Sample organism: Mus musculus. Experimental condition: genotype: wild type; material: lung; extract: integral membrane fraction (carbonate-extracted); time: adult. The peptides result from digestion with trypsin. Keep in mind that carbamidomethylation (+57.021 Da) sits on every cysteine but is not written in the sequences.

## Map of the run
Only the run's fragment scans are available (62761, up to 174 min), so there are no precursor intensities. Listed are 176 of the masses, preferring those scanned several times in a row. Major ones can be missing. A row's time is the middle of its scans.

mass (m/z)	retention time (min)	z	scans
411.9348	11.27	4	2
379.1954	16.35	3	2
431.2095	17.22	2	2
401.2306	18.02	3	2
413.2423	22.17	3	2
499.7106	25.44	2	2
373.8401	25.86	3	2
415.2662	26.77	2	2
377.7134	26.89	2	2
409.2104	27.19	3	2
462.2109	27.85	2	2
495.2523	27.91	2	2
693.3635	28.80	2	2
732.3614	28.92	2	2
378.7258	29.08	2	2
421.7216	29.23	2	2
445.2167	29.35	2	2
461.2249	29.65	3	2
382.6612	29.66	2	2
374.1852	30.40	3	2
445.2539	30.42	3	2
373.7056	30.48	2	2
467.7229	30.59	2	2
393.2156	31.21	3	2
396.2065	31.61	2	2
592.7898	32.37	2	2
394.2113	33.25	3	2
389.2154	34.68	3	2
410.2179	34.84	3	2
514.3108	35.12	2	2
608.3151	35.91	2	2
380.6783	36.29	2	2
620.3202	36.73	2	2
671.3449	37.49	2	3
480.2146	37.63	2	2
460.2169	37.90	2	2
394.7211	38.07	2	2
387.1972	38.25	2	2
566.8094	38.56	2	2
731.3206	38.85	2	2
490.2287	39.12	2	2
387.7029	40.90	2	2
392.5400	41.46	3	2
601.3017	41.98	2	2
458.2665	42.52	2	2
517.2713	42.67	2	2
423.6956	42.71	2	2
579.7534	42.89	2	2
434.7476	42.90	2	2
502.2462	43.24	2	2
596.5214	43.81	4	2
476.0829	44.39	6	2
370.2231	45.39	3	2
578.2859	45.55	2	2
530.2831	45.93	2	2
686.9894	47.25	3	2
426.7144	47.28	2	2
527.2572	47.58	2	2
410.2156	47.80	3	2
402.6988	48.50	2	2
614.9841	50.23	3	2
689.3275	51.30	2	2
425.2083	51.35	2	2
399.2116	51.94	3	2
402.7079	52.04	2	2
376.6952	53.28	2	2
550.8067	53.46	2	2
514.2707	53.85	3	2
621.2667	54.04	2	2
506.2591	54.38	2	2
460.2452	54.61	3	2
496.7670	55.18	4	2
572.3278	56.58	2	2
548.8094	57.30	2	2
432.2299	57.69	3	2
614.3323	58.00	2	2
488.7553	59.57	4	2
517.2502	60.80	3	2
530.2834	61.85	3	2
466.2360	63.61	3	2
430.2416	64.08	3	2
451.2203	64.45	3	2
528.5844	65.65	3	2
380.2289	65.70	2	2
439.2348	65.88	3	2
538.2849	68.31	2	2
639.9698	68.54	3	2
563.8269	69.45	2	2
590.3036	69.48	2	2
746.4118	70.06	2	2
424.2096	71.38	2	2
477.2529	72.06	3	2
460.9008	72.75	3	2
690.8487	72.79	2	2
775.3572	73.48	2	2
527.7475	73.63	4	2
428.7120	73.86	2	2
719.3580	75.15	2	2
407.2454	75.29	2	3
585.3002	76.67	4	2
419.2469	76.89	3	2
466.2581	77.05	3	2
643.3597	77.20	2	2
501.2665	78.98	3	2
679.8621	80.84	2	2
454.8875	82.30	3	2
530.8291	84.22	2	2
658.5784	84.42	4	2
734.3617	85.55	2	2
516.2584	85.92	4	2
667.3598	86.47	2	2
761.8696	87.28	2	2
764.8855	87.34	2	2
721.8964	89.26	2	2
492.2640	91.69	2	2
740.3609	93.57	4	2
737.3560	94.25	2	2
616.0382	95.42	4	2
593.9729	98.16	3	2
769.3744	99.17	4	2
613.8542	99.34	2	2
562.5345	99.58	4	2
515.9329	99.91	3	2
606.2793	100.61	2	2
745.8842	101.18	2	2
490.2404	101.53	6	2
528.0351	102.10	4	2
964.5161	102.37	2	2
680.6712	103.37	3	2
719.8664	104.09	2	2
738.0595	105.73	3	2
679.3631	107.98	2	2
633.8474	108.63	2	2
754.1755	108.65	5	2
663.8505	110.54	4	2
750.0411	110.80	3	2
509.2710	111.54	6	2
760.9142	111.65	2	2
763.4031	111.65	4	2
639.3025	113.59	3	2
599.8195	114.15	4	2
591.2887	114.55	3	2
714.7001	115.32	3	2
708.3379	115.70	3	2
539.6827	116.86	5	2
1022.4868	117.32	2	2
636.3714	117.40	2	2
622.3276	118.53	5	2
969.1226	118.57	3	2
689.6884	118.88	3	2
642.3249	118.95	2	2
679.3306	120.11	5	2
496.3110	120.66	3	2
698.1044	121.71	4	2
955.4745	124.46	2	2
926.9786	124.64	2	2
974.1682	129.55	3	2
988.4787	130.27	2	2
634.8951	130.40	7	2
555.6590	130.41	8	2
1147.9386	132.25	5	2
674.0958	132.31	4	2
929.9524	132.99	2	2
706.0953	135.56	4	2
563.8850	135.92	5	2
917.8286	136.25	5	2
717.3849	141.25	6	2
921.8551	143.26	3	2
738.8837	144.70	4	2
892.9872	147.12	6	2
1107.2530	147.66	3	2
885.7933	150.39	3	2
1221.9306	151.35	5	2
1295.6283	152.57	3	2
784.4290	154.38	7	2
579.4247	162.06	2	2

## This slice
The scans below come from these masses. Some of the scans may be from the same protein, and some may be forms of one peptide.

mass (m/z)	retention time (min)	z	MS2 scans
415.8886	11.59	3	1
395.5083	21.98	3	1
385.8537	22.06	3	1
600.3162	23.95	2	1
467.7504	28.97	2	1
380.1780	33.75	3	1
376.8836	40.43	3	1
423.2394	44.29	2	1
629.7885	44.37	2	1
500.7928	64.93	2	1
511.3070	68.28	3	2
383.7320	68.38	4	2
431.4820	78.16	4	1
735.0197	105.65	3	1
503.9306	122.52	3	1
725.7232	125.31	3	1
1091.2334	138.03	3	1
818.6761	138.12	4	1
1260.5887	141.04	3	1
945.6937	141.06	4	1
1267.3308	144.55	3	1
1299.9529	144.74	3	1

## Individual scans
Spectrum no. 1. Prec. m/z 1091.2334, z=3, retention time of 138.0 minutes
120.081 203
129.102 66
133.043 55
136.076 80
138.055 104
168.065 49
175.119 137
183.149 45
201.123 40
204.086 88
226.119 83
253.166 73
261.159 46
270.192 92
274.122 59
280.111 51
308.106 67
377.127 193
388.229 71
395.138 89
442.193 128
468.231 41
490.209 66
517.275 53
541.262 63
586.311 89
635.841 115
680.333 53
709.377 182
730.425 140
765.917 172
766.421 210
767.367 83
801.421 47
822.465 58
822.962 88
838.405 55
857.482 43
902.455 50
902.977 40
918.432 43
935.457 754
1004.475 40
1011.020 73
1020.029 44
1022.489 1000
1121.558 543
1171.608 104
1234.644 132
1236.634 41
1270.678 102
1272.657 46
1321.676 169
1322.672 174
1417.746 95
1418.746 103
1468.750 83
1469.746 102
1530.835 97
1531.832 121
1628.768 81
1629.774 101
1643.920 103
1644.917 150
Annotation: y1 +R (175.119) | y3 +NV (388.229) | y4 +E (517.275) | y5 +Y (680.333) | y6 +S (767.367) | y7 +A (838.405) | y8 +P (935.457) | y8^2+ (468.231) | y9 +S (1022.489) | y10 +V (1121.558) | y11 +L (1234.644) | y12 +S (1321.676) | y13 +F (1468.750) | y14 +C (1628.768) | b2 +LR (270.192) | b6 (730.425) | b10 (1171.608) | b10^2+ (586.311) | b11 +V (1270.678) | b11^2+ (635.841) | b12 +F (1417.746) | b12^2+ (709.377) | b13 +L (1530.835) | b13^2+ (765.917) | b14 +I (1643.920) | b14^2+ (822.465) | y8-17 (918.432) | y9-18 (1004.475) | b2-17 (253.166) | b17-17^2+ (1011.020) | LS internal (201.123) | PQ internal (226.119) | FL internal (261.159) | IC internal (274.122) | CF-28 internal (280.111) | CF internal (308.106) | CFS-18 internal (377.127) | CFS internal (395.138) | PQTD internal (442.193) | PQTDV internal (541.262) | F immonium (120.081) | C(cam) immonium (133.043) | Y immonium (136.076) | b13^2+ iso1 (766.421) | b14^2+ iso1 (822.962) | y12 iso1 (1322.672) | b12 iso1 (1418.746) | y13 iso1 (1469.746) | b13 iso1 (1531.832) | y14 iso1 (1629.774) | b14 iso1 (1644.917)
Assignment: LRPLSYPQTDVFLICFSLVSPASYENVR
Conf.: high
Alternatives: nothing close

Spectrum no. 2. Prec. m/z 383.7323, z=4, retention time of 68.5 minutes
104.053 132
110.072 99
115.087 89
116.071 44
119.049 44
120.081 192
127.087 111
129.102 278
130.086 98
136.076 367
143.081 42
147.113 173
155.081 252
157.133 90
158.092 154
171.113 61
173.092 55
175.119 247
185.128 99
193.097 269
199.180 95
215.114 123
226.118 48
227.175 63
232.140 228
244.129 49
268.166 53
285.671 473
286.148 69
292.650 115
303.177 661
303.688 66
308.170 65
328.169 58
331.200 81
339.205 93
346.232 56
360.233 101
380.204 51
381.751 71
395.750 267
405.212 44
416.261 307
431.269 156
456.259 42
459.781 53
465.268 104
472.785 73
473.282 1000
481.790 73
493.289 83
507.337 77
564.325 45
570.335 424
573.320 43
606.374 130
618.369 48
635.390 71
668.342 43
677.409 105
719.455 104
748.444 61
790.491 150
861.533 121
Annotation: y1 +R (175.119) | y2 +G (232.140) | y3 +A (303.177) | y4 +L (416.261) | y5 +G (473.282) | y6 +P (570.335) | y6^2+ (285.671) | b4 (380.204) | b5 +L (493.289) | b6 +L (606.374) | b6^2+ (303.688) | b7 +L (719.455) | b7^2+ (360.233) | b8 +A (790.491) | b8^2+ (395.750) | b9 +A (861.533) | b9^2+ (431.269) | b10^2+ +T (481.790) | y1-17 (158.092) | y2-17 (215.114) | y3-17 (286.148) | y5-17 (456.259) | b3-17 (226.118) | b10-18^2+ (472.785) | AA-28 internal (115.087) | PG-28 internal (127.087) | AA internal (143.081) | PG internal (155.081) | LA-28 internal (157.133) | GL internal (171.113) | AT internal (173.092) | LA internal (185.128) | LL-28 internal (199.180) | LL internal (227.175) | AAT internal (244.129) | PGL internal (268.166) | GHL internal (308.170) | PGLA internal (339.205) | H immonium (110.072)
Assignment: GKGHLLLAATPGLAGR
Conf.: high
Alternatives: nothing close

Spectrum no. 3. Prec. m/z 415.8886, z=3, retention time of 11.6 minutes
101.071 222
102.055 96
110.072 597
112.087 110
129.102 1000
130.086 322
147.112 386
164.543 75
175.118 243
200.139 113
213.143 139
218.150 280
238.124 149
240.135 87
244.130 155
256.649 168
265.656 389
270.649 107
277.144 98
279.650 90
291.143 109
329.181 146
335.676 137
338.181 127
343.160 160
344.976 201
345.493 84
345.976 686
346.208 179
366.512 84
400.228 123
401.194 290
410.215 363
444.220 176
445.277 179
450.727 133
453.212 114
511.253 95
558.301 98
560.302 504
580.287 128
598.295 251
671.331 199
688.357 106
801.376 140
Annotation: y1 +K (147.112) | y2 +A (218.150) | y3 +Q (346.208) | y4 +V (445.277) | y5 +D (560.302) | y6 +Q (688.357) | b3 +RKD (400.228) | b4^2+ +S (244.130) | b5 +A (558.301) | b5^2+ (279.650) | b7 +QD (801.376) | b7^2+ (401.194) | b8^2+ +V (450.727) | y1-18 (129.102) | y1-17 (130.086) | y2-18 (200.139) | y3-17 (329.181) | y6-17 (671.331) | y6-18^2+ (335.676) | b5-18^2+ (270.649) | precursor-17^3+ (410.215) | QDV internal (343.160) | Q immonium (101.071) | R-17 immonium (112.087)
Assignment: RKDSAQDVQAK
Conf.: high
Alternatives: nothing close

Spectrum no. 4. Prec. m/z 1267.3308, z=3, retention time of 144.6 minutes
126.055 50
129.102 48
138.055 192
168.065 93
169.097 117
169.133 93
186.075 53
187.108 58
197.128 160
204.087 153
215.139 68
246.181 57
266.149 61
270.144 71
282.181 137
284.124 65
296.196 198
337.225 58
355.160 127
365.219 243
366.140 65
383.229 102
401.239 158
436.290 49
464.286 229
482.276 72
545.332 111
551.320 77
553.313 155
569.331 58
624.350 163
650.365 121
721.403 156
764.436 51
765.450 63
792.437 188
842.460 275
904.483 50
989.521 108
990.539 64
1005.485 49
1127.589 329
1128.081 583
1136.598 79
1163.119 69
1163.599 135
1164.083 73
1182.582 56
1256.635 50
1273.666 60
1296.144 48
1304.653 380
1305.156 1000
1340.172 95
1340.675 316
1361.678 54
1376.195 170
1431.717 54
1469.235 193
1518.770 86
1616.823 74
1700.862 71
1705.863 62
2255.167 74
Annotation: y2 +VK (246.181) | y5 +GLE (545.332) | y8 +PAE (842.460) | y9 +F (989.521) | y10 +F (1136.598) | y11 +H (1273.666) | y13 +AS (1431.717) | y20^2+ (1127.589) | y21^2+ +A (1163.119) | y24^2+ +PGE (1304.653) | y25^2+ +A (1340.172) | b2 +VS (187.108) | b4 +LT (401.239) | b6 +PA (569.331) | b8 +PV (765.450) | y1-18 (129.102) | y11-17 (1256.635) | y24-17^2+ (1296.144) | b2-18 (169.097) | b3-18 (282.181) | b4-18 (383.229) | b6-18 (551.320) | PAP internal (266.149) | TPA internal (270.144) | PGE internal (284.124) | PVV internal (296.196) | APGE internal (355.160) | PAPV internal (365.219) | PAPVV internal (464.286) | PVVW internal (482.276) | PVVWA internal (553.313) | PVVWAA internal (624.350) | PAPVVW internal (650.365) | y24^2+ iso1 (1305.156)
Assignment: VSLTPAPVVWAAPGEAPPELLCLASHFFPAEGLEVK
Conf.: fairly high
Alternatives: nothing close

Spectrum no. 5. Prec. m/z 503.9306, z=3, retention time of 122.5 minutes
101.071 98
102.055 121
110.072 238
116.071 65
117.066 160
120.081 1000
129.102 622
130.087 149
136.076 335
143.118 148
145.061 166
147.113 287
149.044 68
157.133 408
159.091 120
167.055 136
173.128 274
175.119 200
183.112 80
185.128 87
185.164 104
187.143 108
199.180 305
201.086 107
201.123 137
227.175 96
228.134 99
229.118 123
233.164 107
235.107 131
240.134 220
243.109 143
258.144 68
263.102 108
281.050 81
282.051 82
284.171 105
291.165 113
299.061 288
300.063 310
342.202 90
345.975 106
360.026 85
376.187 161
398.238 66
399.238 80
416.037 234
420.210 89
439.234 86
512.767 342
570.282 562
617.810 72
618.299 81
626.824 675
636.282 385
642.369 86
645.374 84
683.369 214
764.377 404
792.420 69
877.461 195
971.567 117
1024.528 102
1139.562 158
Annotation: y1 +K (147.113) | y3 +GS (291.165) | y4 +E (420.210) | y6 +SE (636.282) | y7 +K (764.377) | y8 +L (877.461) | y8^2+ (439.234) | y9 +F (1024.528) | y9^2+ (512.767) | y10 +D (1139.562) | y10^2+ (570.282) | y11^2+ +L (626.824) | y12^2+ +L (683.369) | b2 +GS (145.061) | b3 +L (258.144) | y1-18 (129.102) | y1-17 (130.087) | b3-18 (240.134) | a2 (117.066) | SL-28 internal (173.128) | SL-18 internal (183.112) | LL-28 internal (199.180) | SL internal (201.123) | LL internal (227.175) | LD internal (229.118) | DF-28 internal (235.107) | DF internal (263.102) | LLD internal (342.202) | LDF internal (376.187) | E immonium (102.055) | F immonium (120.081)
Assignment: GSLLDFLKSEEGSK
Conf.: high
Alternatives: nothing close

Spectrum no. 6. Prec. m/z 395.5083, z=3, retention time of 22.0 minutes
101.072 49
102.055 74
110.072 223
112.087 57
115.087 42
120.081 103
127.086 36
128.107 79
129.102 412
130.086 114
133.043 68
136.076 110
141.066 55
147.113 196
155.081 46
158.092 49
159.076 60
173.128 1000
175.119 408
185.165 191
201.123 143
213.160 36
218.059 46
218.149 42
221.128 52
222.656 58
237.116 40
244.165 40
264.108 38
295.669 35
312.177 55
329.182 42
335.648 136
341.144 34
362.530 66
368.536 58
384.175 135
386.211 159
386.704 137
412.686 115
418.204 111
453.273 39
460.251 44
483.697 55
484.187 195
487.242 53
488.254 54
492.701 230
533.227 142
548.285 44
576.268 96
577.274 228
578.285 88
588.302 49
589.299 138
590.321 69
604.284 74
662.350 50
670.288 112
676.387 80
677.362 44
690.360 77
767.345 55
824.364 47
Annotation: y1 +R (175.119) | y3 +QD (418.204) | y4 +D (533.227) | y5 +H (670.288) | y5^2+ (335.648) | y6 +P (767.345) | y6^2+ (384.175) | y7 +G (824.364) | y7^2+ (412.686) | y8^2+ +C (492.701) | b2 +SI (201.123) | y1-17 (158.092) | y8-18^2+ (483.697) | y8-17^2+ (484.187) | a2 (173.128) | GP-28 internal (127.086) | GP internal (155.081) | CG internal (218.059) | Q immonium (101.072) | H immonium (110.072) | R-17 immonium (112.087) | C(cam) immonium (133.043)
Assignment: SICGPHDQDR
Conf.: high
Alternatives: nothing close

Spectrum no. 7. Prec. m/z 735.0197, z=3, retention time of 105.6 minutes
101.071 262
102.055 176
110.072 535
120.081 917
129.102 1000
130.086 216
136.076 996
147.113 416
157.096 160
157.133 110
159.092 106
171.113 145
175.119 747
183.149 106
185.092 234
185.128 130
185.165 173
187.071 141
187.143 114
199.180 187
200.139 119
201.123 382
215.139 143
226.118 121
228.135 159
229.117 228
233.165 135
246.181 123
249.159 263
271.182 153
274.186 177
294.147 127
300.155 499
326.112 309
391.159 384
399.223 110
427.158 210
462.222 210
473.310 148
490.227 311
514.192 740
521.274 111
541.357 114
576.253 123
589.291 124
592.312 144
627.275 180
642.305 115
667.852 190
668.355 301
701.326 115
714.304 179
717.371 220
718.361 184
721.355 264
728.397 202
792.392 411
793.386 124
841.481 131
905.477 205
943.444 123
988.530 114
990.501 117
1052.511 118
Annotation: y1 +K (147.113) | y2 +M[+15.9949] (294.147) | y4 +NL (521.274) | y5 +A (592.312) | y6 +E (721.355) | y7 +A (792.392) | y8 +L (905.477) | b11^2+ (576.253) | y1-18 (129.102) | y1-17 (130.086) | y7-64 (728.397) | y8-64 (841.481) | E immonium (102.055) | F immonium (120.081)
Assignment: TMKPGSM[+31.9898]SVEAFLAEANLM[+15.9949]K
Conf.: very low
Alternatives: TM[+31.9898]KPGSMSVEAFLAEANLM[+15.9949]K - very low

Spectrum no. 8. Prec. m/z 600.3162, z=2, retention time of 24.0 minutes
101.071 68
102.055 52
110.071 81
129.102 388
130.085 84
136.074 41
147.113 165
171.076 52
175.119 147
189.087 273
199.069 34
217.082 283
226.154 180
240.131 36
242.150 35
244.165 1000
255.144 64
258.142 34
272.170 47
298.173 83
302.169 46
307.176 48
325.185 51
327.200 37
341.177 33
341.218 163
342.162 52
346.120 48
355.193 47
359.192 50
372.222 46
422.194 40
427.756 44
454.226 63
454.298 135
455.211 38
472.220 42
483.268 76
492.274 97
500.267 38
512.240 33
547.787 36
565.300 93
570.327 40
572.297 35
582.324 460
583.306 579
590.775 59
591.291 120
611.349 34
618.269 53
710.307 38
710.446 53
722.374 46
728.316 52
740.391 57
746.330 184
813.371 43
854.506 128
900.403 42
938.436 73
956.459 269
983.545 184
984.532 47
Annotation: y1 +K (147.113) | y2 +P (244.165) | y4 +PL (454.298) | y6 +KQ (710.446) | y8 +GS (854.506) | y8^2+ (427.756) | y9 +E (983.545) | y9^2+ (492.274) | b2 +SE (217.082) | b3 +E (346.120) | b6 +GSK (618.269) | b7 +Q (746.330) | b8^2+ +P (422.194) | b9 +L (956.459) | y1-18 (129.102) | y1-17 (130.085) | y2-18 (226.154) | y9-18^2+ (483.268) | y10-18^2+ (547.787) | b2-18 (199.069) | b7-18 (728.316) | b9-18 (938.436) | a2 (189.087) | Q immonium (101.071) | E immonium (102.055)
Assignment: SEEGSKQPLPK
Conf.: high
Alternatives: nothing close

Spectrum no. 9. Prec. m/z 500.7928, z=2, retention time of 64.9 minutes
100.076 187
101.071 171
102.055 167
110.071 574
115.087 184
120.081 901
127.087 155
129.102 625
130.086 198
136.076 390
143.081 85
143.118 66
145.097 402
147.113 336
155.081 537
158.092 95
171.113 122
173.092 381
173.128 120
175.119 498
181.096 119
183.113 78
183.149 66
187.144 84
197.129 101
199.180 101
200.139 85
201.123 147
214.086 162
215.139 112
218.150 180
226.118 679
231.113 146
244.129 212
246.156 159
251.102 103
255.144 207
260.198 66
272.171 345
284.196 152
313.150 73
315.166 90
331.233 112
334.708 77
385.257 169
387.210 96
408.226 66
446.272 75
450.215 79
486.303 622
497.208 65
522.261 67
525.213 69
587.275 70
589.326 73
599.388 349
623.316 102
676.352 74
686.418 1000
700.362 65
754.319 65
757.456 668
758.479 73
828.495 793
Annotation: y1 +R (175.119) | y2 +P (272.171) | y3 +I (385.257) | y4 +T (486.303) | y5 +L (599.388) | y6 +S (686.418) | y7 +A (757.456) | y8 +A (828.495) | b2 +AT (173.092) | b3 +A (244.129) | b4 +A (315.166) | y1-17 (158.092) | y2-17 (255.144) | y6-18^2+ (334.708) | b2-18 (155.081) | b3-18 (226.118) | a2 (145.097) | AA-28 internal (115.087) | AA internal (143.081) | SL-28 internal (173.128) | SL-18 internal (183.113) | LT-28 internal (187.144) | LT-18 internal (197.129) | SL internal (201.123) | LT internal (215.139)
Assignment: ATAASLTIPR
Conf.: high
Alternatives: nothing close

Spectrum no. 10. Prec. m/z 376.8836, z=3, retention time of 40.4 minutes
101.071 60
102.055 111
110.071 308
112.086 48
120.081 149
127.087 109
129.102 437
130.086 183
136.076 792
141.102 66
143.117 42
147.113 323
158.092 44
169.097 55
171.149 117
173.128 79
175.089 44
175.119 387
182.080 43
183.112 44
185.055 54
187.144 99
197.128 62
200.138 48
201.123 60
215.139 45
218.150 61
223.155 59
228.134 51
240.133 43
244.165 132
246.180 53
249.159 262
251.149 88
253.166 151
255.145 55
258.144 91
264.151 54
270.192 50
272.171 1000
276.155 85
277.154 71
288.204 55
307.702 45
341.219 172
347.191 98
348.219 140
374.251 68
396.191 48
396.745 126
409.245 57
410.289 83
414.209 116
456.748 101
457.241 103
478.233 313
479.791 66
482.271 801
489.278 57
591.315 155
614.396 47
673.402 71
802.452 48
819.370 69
Annotation: y1 +R (175.119) | y3 +KA (374.251) | y4 +D (489.278) | y6 +AL (673.402) | y1-17 (158.092) | y8-18^2+ (456.748) | y8-17^2+ (457.241) | a2 (171.149) | Q immonium (101.071) | E immonium (102.055) | R-17 immonium (112.086)
Assignment: VVQEALDKAR
Conf.: fairly high
Alternatives: nothing close

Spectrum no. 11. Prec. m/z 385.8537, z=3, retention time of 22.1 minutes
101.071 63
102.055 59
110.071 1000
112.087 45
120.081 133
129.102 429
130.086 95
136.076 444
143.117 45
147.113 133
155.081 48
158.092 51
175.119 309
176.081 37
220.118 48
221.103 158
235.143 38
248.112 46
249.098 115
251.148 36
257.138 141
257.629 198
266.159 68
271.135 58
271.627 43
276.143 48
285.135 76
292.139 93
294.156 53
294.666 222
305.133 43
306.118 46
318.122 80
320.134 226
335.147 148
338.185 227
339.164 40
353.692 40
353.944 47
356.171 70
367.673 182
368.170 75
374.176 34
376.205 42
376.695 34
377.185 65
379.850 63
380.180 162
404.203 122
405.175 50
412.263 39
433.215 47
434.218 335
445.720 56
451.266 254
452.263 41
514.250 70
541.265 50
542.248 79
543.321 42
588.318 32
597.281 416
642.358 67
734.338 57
Annotation: y1 +R (175.119) | y2 +C (335.147) | y3 +V (434.218) | y4 +Y (597.281) | y5 +H (734.338) | y5^2+ (367.673) | y7^2+ +GV (445.720) | y8^2+ +H (514.250) | y1-17 (158.092) | y2-17 (318.122) | b2-18 (248.112) | b2-17 (249.098) | b3-18 (305.133) | b3-17 (306.118) | b4-18 (404.203) | b5-18 (541.265) | b5-17 (542.248) | b5-18^2+ (271.135) | b5-17^2+ (271.627) | a1 (101.071) | precursor-18^3+ (379.850) | precursor-17^3+ (380.180) | HGV internal (294.156) | H immonium (110.071) | R-17 immonium (112.087) | Y immonium (136.076)
Assignment: QHGVHYVCR
Conf.: high
Alternatives: nothing close

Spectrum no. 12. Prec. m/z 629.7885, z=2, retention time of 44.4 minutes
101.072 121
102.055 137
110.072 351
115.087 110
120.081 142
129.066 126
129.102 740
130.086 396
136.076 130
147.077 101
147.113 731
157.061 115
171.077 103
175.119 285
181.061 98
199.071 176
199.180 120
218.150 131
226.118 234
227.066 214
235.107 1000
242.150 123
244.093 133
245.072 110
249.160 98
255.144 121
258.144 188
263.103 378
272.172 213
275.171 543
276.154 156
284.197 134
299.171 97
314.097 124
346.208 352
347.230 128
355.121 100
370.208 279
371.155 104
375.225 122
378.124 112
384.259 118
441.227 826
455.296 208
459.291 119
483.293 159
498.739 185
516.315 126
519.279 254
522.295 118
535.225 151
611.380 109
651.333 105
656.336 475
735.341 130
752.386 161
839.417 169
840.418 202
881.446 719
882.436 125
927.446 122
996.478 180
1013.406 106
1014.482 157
Annotation: y1 +K (147.113) | y3 +TV (347.230) | y5 +GD (519.279) | y6 +H (656.336) | y8 +PQ (881.446) | y8^2+ (441.227) | y9 +D (996.478) | y9^2+ (498.739) | b2 +DF (263.103) | b3 +D (378.124) | b9 (1013.406) | y1-18 (129.102) | y1-17 (130.086) | a2 (235.107) | PQ internal (226.118) | PQHGD internal (535.225) | Q immonium (101.072) | H immonium (110.072) | F immonium (120.081)
Assignment: DFDPQHGDTVK
Conf.: high
Alternatives: nothing close

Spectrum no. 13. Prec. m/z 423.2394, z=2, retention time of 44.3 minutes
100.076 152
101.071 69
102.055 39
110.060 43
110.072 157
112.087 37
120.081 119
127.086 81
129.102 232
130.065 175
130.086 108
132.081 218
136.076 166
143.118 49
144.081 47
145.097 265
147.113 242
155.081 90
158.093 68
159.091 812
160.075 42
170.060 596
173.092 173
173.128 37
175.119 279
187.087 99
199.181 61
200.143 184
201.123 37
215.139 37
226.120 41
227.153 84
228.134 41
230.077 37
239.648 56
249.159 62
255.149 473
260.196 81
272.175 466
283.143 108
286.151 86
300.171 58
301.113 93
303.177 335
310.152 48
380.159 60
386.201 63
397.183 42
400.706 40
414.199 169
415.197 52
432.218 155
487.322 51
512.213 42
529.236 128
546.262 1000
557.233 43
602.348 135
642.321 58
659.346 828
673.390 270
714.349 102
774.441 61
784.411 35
Annotation: y1 +K (147.113) | y2 +I (260.196) | y4 +NL (487.322) | y5 +D (602.348) | y6 +A (673.390) | y7 +T (774.441) | b2 +AT (173.092) | y1-18 (129.102) | y1-17 (130.086) | b2-18 (155.081) | b3-18 (226.120) | a2 (145.097)
Assignment: ATADNLIK
Conf.: fairly high
Alternatives: nothing close

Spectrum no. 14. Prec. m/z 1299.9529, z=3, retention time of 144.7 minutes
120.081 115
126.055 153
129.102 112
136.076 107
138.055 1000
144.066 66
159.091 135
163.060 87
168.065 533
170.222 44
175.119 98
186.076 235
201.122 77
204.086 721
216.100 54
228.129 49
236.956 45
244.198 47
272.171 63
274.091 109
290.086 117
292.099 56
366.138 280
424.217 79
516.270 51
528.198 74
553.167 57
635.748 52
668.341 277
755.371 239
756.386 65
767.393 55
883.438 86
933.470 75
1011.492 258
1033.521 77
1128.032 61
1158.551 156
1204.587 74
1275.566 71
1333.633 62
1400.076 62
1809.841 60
Annotation: -
Assignment: unknown

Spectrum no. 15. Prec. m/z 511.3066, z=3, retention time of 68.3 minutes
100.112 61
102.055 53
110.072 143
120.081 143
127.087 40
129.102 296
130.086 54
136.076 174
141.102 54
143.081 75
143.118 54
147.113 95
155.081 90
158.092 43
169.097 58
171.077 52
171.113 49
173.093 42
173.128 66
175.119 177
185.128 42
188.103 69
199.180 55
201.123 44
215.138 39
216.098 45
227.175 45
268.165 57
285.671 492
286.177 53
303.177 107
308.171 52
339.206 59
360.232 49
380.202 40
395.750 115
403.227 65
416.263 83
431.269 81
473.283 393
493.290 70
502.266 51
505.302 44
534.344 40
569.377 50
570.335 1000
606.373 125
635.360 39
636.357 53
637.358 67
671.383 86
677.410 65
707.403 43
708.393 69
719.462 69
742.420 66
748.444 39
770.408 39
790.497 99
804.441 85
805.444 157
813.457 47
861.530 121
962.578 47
The same neutral mass as scan 2, in a different charge state and at about the same time. Recurring here: that scan's b9, b9^2+, y1, y3, y4, y5, y6 and y6^2+.
Annotation: y1 +R (175.119) | y3 +AG (303.177) | y4 +L (416.263) | y5 +G (473.283) | y6 +P (570.335) | y6^2+ (285.671) | y7 +T (671.383) | y8 +A (742.420) | y9 +A (813.457) | b4 (380.202) | b5 +L (493.290) | b6 +L (606.373) | b7 +L (719.462) | b7^2+ (360.232) | b8 +A (790.497) | b8^2+ (395.750) | b9 +A (861.530) | b9^2+ (431.269) | b10 +T (962.578) | y1-17 (158.092) | b2-17 (169.097) | precursor-18^3+ (505.302) | PG-28 internal (127.087) | AA internal (143.081) | GL-28 internal (143.118) | PG internal (155.081) | GL internal (171.113) | AT internal (173.093) | LA internal (185.128) | LL-28 internal (199.180) | LL internal (227.175) | PGL internal (268.165) | GHL internal (308.171) | H immonium (110.072)
Assignment: GKGHLLLAATPGLAGR
Conf.: high
Alternatives: nothing close

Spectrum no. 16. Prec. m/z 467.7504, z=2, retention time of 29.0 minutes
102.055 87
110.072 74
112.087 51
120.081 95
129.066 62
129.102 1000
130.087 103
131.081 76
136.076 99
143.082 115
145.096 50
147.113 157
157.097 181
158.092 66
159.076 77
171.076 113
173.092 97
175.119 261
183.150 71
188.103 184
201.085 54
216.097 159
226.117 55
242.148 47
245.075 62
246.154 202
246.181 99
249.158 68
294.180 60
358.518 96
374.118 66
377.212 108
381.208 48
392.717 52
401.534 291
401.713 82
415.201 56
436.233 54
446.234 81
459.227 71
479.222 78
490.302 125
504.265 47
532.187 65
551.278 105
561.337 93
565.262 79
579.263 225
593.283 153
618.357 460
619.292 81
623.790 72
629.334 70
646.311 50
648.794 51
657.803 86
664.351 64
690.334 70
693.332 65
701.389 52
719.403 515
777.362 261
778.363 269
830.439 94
Annotation: y1 +R (175.119) | y3 +TT (377.212) | y4 +L (490.302) | y5 +A (561.337) | y6 +G (618.357) | y7 +T (719.403) | b2 +NT (216.097) | y1-17 (158.092) | y7-18 (701.389) | a2 (188.103) | GAL internal (242.148) | R-17 immonium (112.087)
Assignment: NTTGALTTR
Conf.: high
Alternatives: nothing close

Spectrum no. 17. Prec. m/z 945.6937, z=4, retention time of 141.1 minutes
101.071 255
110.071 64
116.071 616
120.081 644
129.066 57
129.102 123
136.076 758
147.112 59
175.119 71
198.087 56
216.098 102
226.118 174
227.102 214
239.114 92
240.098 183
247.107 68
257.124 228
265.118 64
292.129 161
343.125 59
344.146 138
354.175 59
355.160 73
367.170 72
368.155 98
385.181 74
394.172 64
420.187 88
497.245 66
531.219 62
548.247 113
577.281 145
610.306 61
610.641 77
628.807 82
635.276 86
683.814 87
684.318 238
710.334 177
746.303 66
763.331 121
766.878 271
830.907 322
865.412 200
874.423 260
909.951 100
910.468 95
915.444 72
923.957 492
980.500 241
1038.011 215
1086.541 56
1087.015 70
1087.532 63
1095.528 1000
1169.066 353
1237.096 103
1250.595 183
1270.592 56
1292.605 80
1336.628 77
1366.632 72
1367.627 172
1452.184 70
Annotation: y1 +P (116.071) | b4 (497.245) | b8 (980.500) | b10^2+ +FE (628.807) | b11^2+ +Y (710.334) | b12^2+ +I (766.878) | b13^2+ +Q (830.907) | b14^2+ +S (874.423) | b15^2+ +V (923.957) | b17^2+ +LD (1038.011) | b18^2+ +D (1095.528) | b19^2+ +F (1169.066) | b20^2+ +Y (1250.595) | b22^2+ +TA (1336.628) | y2-18 (226.118) | y2-17 (227.102) | y3-18 (354.175) | y3-17 (355.160) | b14-18^2+ (865.412) | b15-17^2+ (915.444) | b18-17^2+ (1087.015) | b21-17^2+ (1292.605) | QS-18 internal (198.087) | QS internal (216.098) | YT-18 internal (247.107) | QQ internal (257.124) | YT internal (265.118) | QY internal (292.129) | LDD internal (344.146) | QQQ internal (385.181) | QYQ internal (420.187) | QYQQ internal (548.247) | Q immonium (101.071) | F immonium (120.081) | Y immonium (136.076)
Assignment: NRPEERPTFEYIQSVLDDFYTATESQYQQQP
Conf.: fairly high
Alternatives: nothing close

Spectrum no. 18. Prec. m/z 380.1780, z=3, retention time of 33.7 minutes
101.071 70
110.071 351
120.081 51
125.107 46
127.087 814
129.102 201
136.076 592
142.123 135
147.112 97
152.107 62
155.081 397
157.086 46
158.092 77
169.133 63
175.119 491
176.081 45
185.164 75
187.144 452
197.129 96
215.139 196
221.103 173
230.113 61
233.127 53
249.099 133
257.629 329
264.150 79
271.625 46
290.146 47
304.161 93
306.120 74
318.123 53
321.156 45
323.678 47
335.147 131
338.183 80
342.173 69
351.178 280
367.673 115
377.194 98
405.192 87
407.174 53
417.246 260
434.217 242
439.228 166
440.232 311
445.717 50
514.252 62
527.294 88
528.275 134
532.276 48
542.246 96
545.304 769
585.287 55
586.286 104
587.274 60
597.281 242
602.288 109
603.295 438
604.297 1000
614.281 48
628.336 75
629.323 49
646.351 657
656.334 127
Compared with scan 11, the neutral mass is about 17.03 Da lighter. Shared peaks include that scan's y1, y2, y3, y4, y5^2+, y7^2+ and y8^2+.
Annotation: y1 +R (175.119) | y2 +C (335.147) | y3 +V (434.217) | y4 +Y (597.281) | y5^2+ +H (367.673) | y7^2+ +GV (445.717) | y8^2+ +H (514.252) | b2 +[-17.0265]-QH (249.099) | b3 +G (306.120) | b4 +V (405.192) | b5 +H (542.246) | b5^2+ (271.625) | y1-17 (158.092) | y2-17 (318.123) | a2 (221.103) | a4 (377.194) | Q immonium (101.071) | H immonium (110.071) | Y immonium (136.076)
Assignment: [-17.0265]-QHGVHYVCR
Conf.: high
Alternatives: nothing close

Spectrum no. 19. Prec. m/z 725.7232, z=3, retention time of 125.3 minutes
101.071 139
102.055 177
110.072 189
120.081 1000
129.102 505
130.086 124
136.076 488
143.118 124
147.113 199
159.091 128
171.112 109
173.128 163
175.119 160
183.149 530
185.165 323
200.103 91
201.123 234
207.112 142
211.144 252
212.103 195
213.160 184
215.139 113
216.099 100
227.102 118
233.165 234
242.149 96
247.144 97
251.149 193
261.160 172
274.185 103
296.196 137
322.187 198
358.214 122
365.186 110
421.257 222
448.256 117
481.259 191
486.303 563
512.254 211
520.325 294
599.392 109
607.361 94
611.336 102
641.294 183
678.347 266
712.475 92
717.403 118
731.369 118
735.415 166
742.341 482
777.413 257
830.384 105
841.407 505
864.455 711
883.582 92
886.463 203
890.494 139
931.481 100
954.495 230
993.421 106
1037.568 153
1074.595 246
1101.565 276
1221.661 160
Annotation: y1 +K (147.113) | y3 +M[+15.9949]A (365.186) | y4 +F (512.254) | y5 +E (641.294) | y6 +T (742.341) | y7 +V (841.407) | y8 +I (954.495) | y9 +F (1101.565) | b2 +LH (251.149) | b3 +A (322.187) | b4 +V (421.257) | b5 +V (520.325) | b6 +S (607.361) | b7 +Q (735.415) | b8 +E (864.455) | b9^2+ +P (481.259) | b10 +I (1074.595) | b11 +F (1221.661) | b11^2+ (611.336) | b13^2+ +IV (717.403) | y1-18 (129.102) | y1-17 (130.086) | y2-17 (201.123) | y4-64 (448.256) | y6-64 (678.347) | y7-64 (777.413) | y8-64 (890.494) | y9-64 (1037.568) | AV-28 internal (143.118) | AV internal (171.112) | PI-28 internal (183.149) | IV-28 internal (185.165) | PI internal (211.144) | IV internal (213.160) | SQ internal (216.099) | EP internal (227.102) | IF-28 internal (233.165) | IF internal (261.160) | PIF internal (358.214) | Q immonium (101.071) | E immonium (102.055) | H immonium (110.072) | F immonium (120.081)
Assignment: LHAVVSQEPIFIVTEFM[+15.9949]AK
Conf.: high
Alternatives: nothing close

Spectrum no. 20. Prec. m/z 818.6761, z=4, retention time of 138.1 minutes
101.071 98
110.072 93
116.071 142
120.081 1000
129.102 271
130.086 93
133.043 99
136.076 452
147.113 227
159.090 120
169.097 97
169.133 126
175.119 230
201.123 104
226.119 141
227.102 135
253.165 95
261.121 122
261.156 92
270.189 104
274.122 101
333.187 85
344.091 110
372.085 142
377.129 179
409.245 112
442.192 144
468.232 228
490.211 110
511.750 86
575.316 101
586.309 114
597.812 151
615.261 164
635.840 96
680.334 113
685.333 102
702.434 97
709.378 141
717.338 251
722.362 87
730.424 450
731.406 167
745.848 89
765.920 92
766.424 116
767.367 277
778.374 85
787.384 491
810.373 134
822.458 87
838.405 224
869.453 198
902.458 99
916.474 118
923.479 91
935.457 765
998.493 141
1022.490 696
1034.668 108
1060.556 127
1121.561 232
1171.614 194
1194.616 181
Same neutral mass as scan 1, at another charge and at about the same time. Shared peaks include that scan's y1, y5, y6, y7, y8, y8^2+, y9 and y10.
Annotation: y1 +R (175.119) | y5 (680.334) | y6 +S (767.367) | y7 +A (838.405) | y8 +P (935.457) | y8^2+ (468.232) | y9 +S (1022.490) | y9^2+ (511.750) | y10 +V (1121.561) | b2 +LR (270.189) | b6 (730.424) | b10 (1171.614) | b10^2+ (586.309) | b11^2+ +V (635.840) | b12^2+ +F (709.378) | b13^2+ +L (765.920) | b14^2+ +I (822.458) | b2-17 (253.165) | a6 (702.434) | PA internal (169.097) | LS internal (201.123) | PQ internal (226.119) | IC internal (274.122) | PQTD internal (442.192) | Q immonium (101.071) | F immonium (120.081) | C(cam) immonium (133.043) | Y immonium (136.076) | b13^2+ iso1 (766.424)
Assignment: LRPLSYPQTDVFLICFSLVSPASYENVR
Conf.: high
Alternatives: nothing close

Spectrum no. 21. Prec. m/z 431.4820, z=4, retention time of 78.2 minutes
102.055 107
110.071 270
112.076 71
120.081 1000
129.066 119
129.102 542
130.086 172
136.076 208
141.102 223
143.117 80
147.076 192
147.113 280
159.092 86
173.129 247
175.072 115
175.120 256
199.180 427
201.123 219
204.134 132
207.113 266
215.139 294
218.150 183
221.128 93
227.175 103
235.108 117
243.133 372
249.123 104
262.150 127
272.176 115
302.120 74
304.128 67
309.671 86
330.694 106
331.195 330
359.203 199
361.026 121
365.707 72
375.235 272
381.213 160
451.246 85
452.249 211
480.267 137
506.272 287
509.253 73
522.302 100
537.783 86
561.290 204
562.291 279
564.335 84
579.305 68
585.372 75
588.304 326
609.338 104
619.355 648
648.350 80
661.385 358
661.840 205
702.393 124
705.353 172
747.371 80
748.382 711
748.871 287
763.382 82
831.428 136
Annotation: y1 +K (147.113) | y2 +A (218.150) | y3 +Y (381.213) | y4 +A (452.249) | y6 +LH (702.393) | y7 +E (831.428) | y8^2+ +K (480.267) | y9^2+ +D (537.783) | y10^2+ +T (588.304) | y11^2+ +F (661.840) | y12^2+ +S (705.353) | y13^2+ +S (748.871) | b2 +IL (227.175) | y1-18 (129.102) | y1-17 (130.086) | y2-17 (201.123) | y10-18^2+ (579.305) | a2 (199.180) | E immonium (102.055) | H immonium (110.071) | F immonium (120.081) | Y immonium (136.076)
Assignment: ILSSFTDKELHAYAK
Conf.: high
Alternatives: nothing close

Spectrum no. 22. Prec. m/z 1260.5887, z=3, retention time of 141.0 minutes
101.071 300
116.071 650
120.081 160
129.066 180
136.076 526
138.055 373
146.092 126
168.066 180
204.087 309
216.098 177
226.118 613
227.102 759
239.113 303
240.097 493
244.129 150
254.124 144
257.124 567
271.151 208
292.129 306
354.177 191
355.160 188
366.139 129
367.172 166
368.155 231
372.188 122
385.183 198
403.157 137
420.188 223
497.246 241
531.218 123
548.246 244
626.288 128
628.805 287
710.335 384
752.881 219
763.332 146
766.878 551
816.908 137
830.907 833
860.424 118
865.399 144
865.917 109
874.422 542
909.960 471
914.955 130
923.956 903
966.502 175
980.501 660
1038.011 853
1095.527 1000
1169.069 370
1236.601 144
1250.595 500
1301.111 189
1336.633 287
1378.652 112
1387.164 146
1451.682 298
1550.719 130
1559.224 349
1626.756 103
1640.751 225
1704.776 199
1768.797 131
Same neutral mass as scan 17, in a different charge state and at about the same time. Shared peaks include that scan's b14^2+, b15^2+, b17^2+, b18^2+, b19^2+, b20^2+, b22^2+ and y1.
Annotation: y1 +P (116.071) | y2 +Q (244.129) | y3 +Q (372.188) | b2 +NR (271.151) | b4 +PE (497.246) | b5 +E (626.288) | b8 +RPT (980.501) | b10^2+ +FE (628.805) | b11^2+ +Y (710.335) | b12^2+ +I (766.878) | b13^2+ +Q (830.907) | b14^2+ +S (874.422) | b15^2+ +V (923.956) | b17^2+ +LD (1038.011) | b18^2+ +D (1095.527) | b19^2+ +F (1169.069) | b20^2+ +Y (1250.595) | b21^2+ +T (1301.111) | b22^2+ +A (1336.633) | b23^2+ +T (1387.164) | b24^2+ +E (1451.682) | b26^2+ +SQ (1559.224) | b27^2+ +Y (1640.751) | b28^2+ +Q (1704.776) | b29^2+ +Q (1768.797) | y2-18 (226.118) | y2-17 (227.102) | y3-18 (354.177) | y3-17 (355.160) | b2-17 (254.124) | b14-17^2+ (865.917) | b15-18^2+ (914.955) | b23-17^2+ (1378.652) | b26-17^2+ (1550.719) | QS internal (216.098) | QQ internal (257.124) | QY internal (292.129) | QQQ internal (385.183) | QYQ internal (420.188) | QYQQ internal (548.246) | Q immonium (101.071) | F immonium (120.081) | Y immonium (136.076)
Assignment: NRPEERPTFEYIQSVLDDFYTATESQYQQQP
Conf.: high
Alternatives: nothing close

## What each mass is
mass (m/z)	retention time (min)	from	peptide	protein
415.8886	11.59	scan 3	RKDSAQDVQAK	Flii
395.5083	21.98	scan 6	SICGPHDQDR	Abcb1a
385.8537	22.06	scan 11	QHGVHYVCR	Tapbp
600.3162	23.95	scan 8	SEEGSKQPLPK	Hck
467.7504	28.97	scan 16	NTTGALTTR	Abcb1a
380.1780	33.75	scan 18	[-17.0265]-QHGVHYVCR	Tapbp
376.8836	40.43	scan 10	VVQEALDKAR	Abcb1a (or a close relative)
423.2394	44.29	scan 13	ATADNLIK	Eci1
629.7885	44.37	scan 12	DFDPQHGDTVK	Hck
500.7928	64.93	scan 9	ATAASLTIPR	Tapbp
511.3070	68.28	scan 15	GKGHLLLAATPGLAGR	Tapbp
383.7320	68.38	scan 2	GKGHLLLAATPGLAGR	Tapbp
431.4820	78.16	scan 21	ILSSFTDKELHAYAK	Abcb1a
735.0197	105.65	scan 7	TMKPGSM[+31.9898]SVEAFLAEANLM[+15.9949]K (only a guess)	Hck, if the peptide is right
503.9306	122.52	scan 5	GSLLDFLKSEEGSK	Hck
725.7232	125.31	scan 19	LHAVVSQEPIFIVTEFM[+15.9949]AK	Hck
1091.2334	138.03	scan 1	LRPLSYPQTDVFLICFSLVSPASYENVR	Rac2
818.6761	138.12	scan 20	LRPLSYPQTDVFLICFSLVSPASYENVR	Rac2
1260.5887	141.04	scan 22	NRPEERPTFEYIQSVLDDFYTATESQYQQQP	Hck
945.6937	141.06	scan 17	NRPEERPTFEYIQSVLDDFYTATESQYQQQP	Hck
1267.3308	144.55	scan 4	VSLTPAPVVWAAPGEAPPELLCLASHFFPAEGLEVK	Tapbp
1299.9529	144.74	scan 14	unassigned	-

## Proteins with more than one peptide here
- Scans 2, 4, 9, 11, 15 and 18: 4 peptides of Tapasin (Tapbp, Q9R233). These scans cover residues 215-230, 297-332, 378-386 and 450-459 of its 465 residues.
- Scans 5, 8, 12, 17, 19 and 22: 5 peptides of Tyrosine-protein kinase HCK (Hck, P08103). These scans cover residues 184-194, 318-355 and 494-524 of its 524 residues. Scan 7 may belong here too.
- Scans 6, 10, 16 and 21: 4 peptides of ATP-dependent translocase ABCB1 (Abcb1a, P21447). These scans cover residues 231-245, 667-676, 805-813 and 1209-1218 of its 1276 residues. 1 of the peptides could also come from a close relative.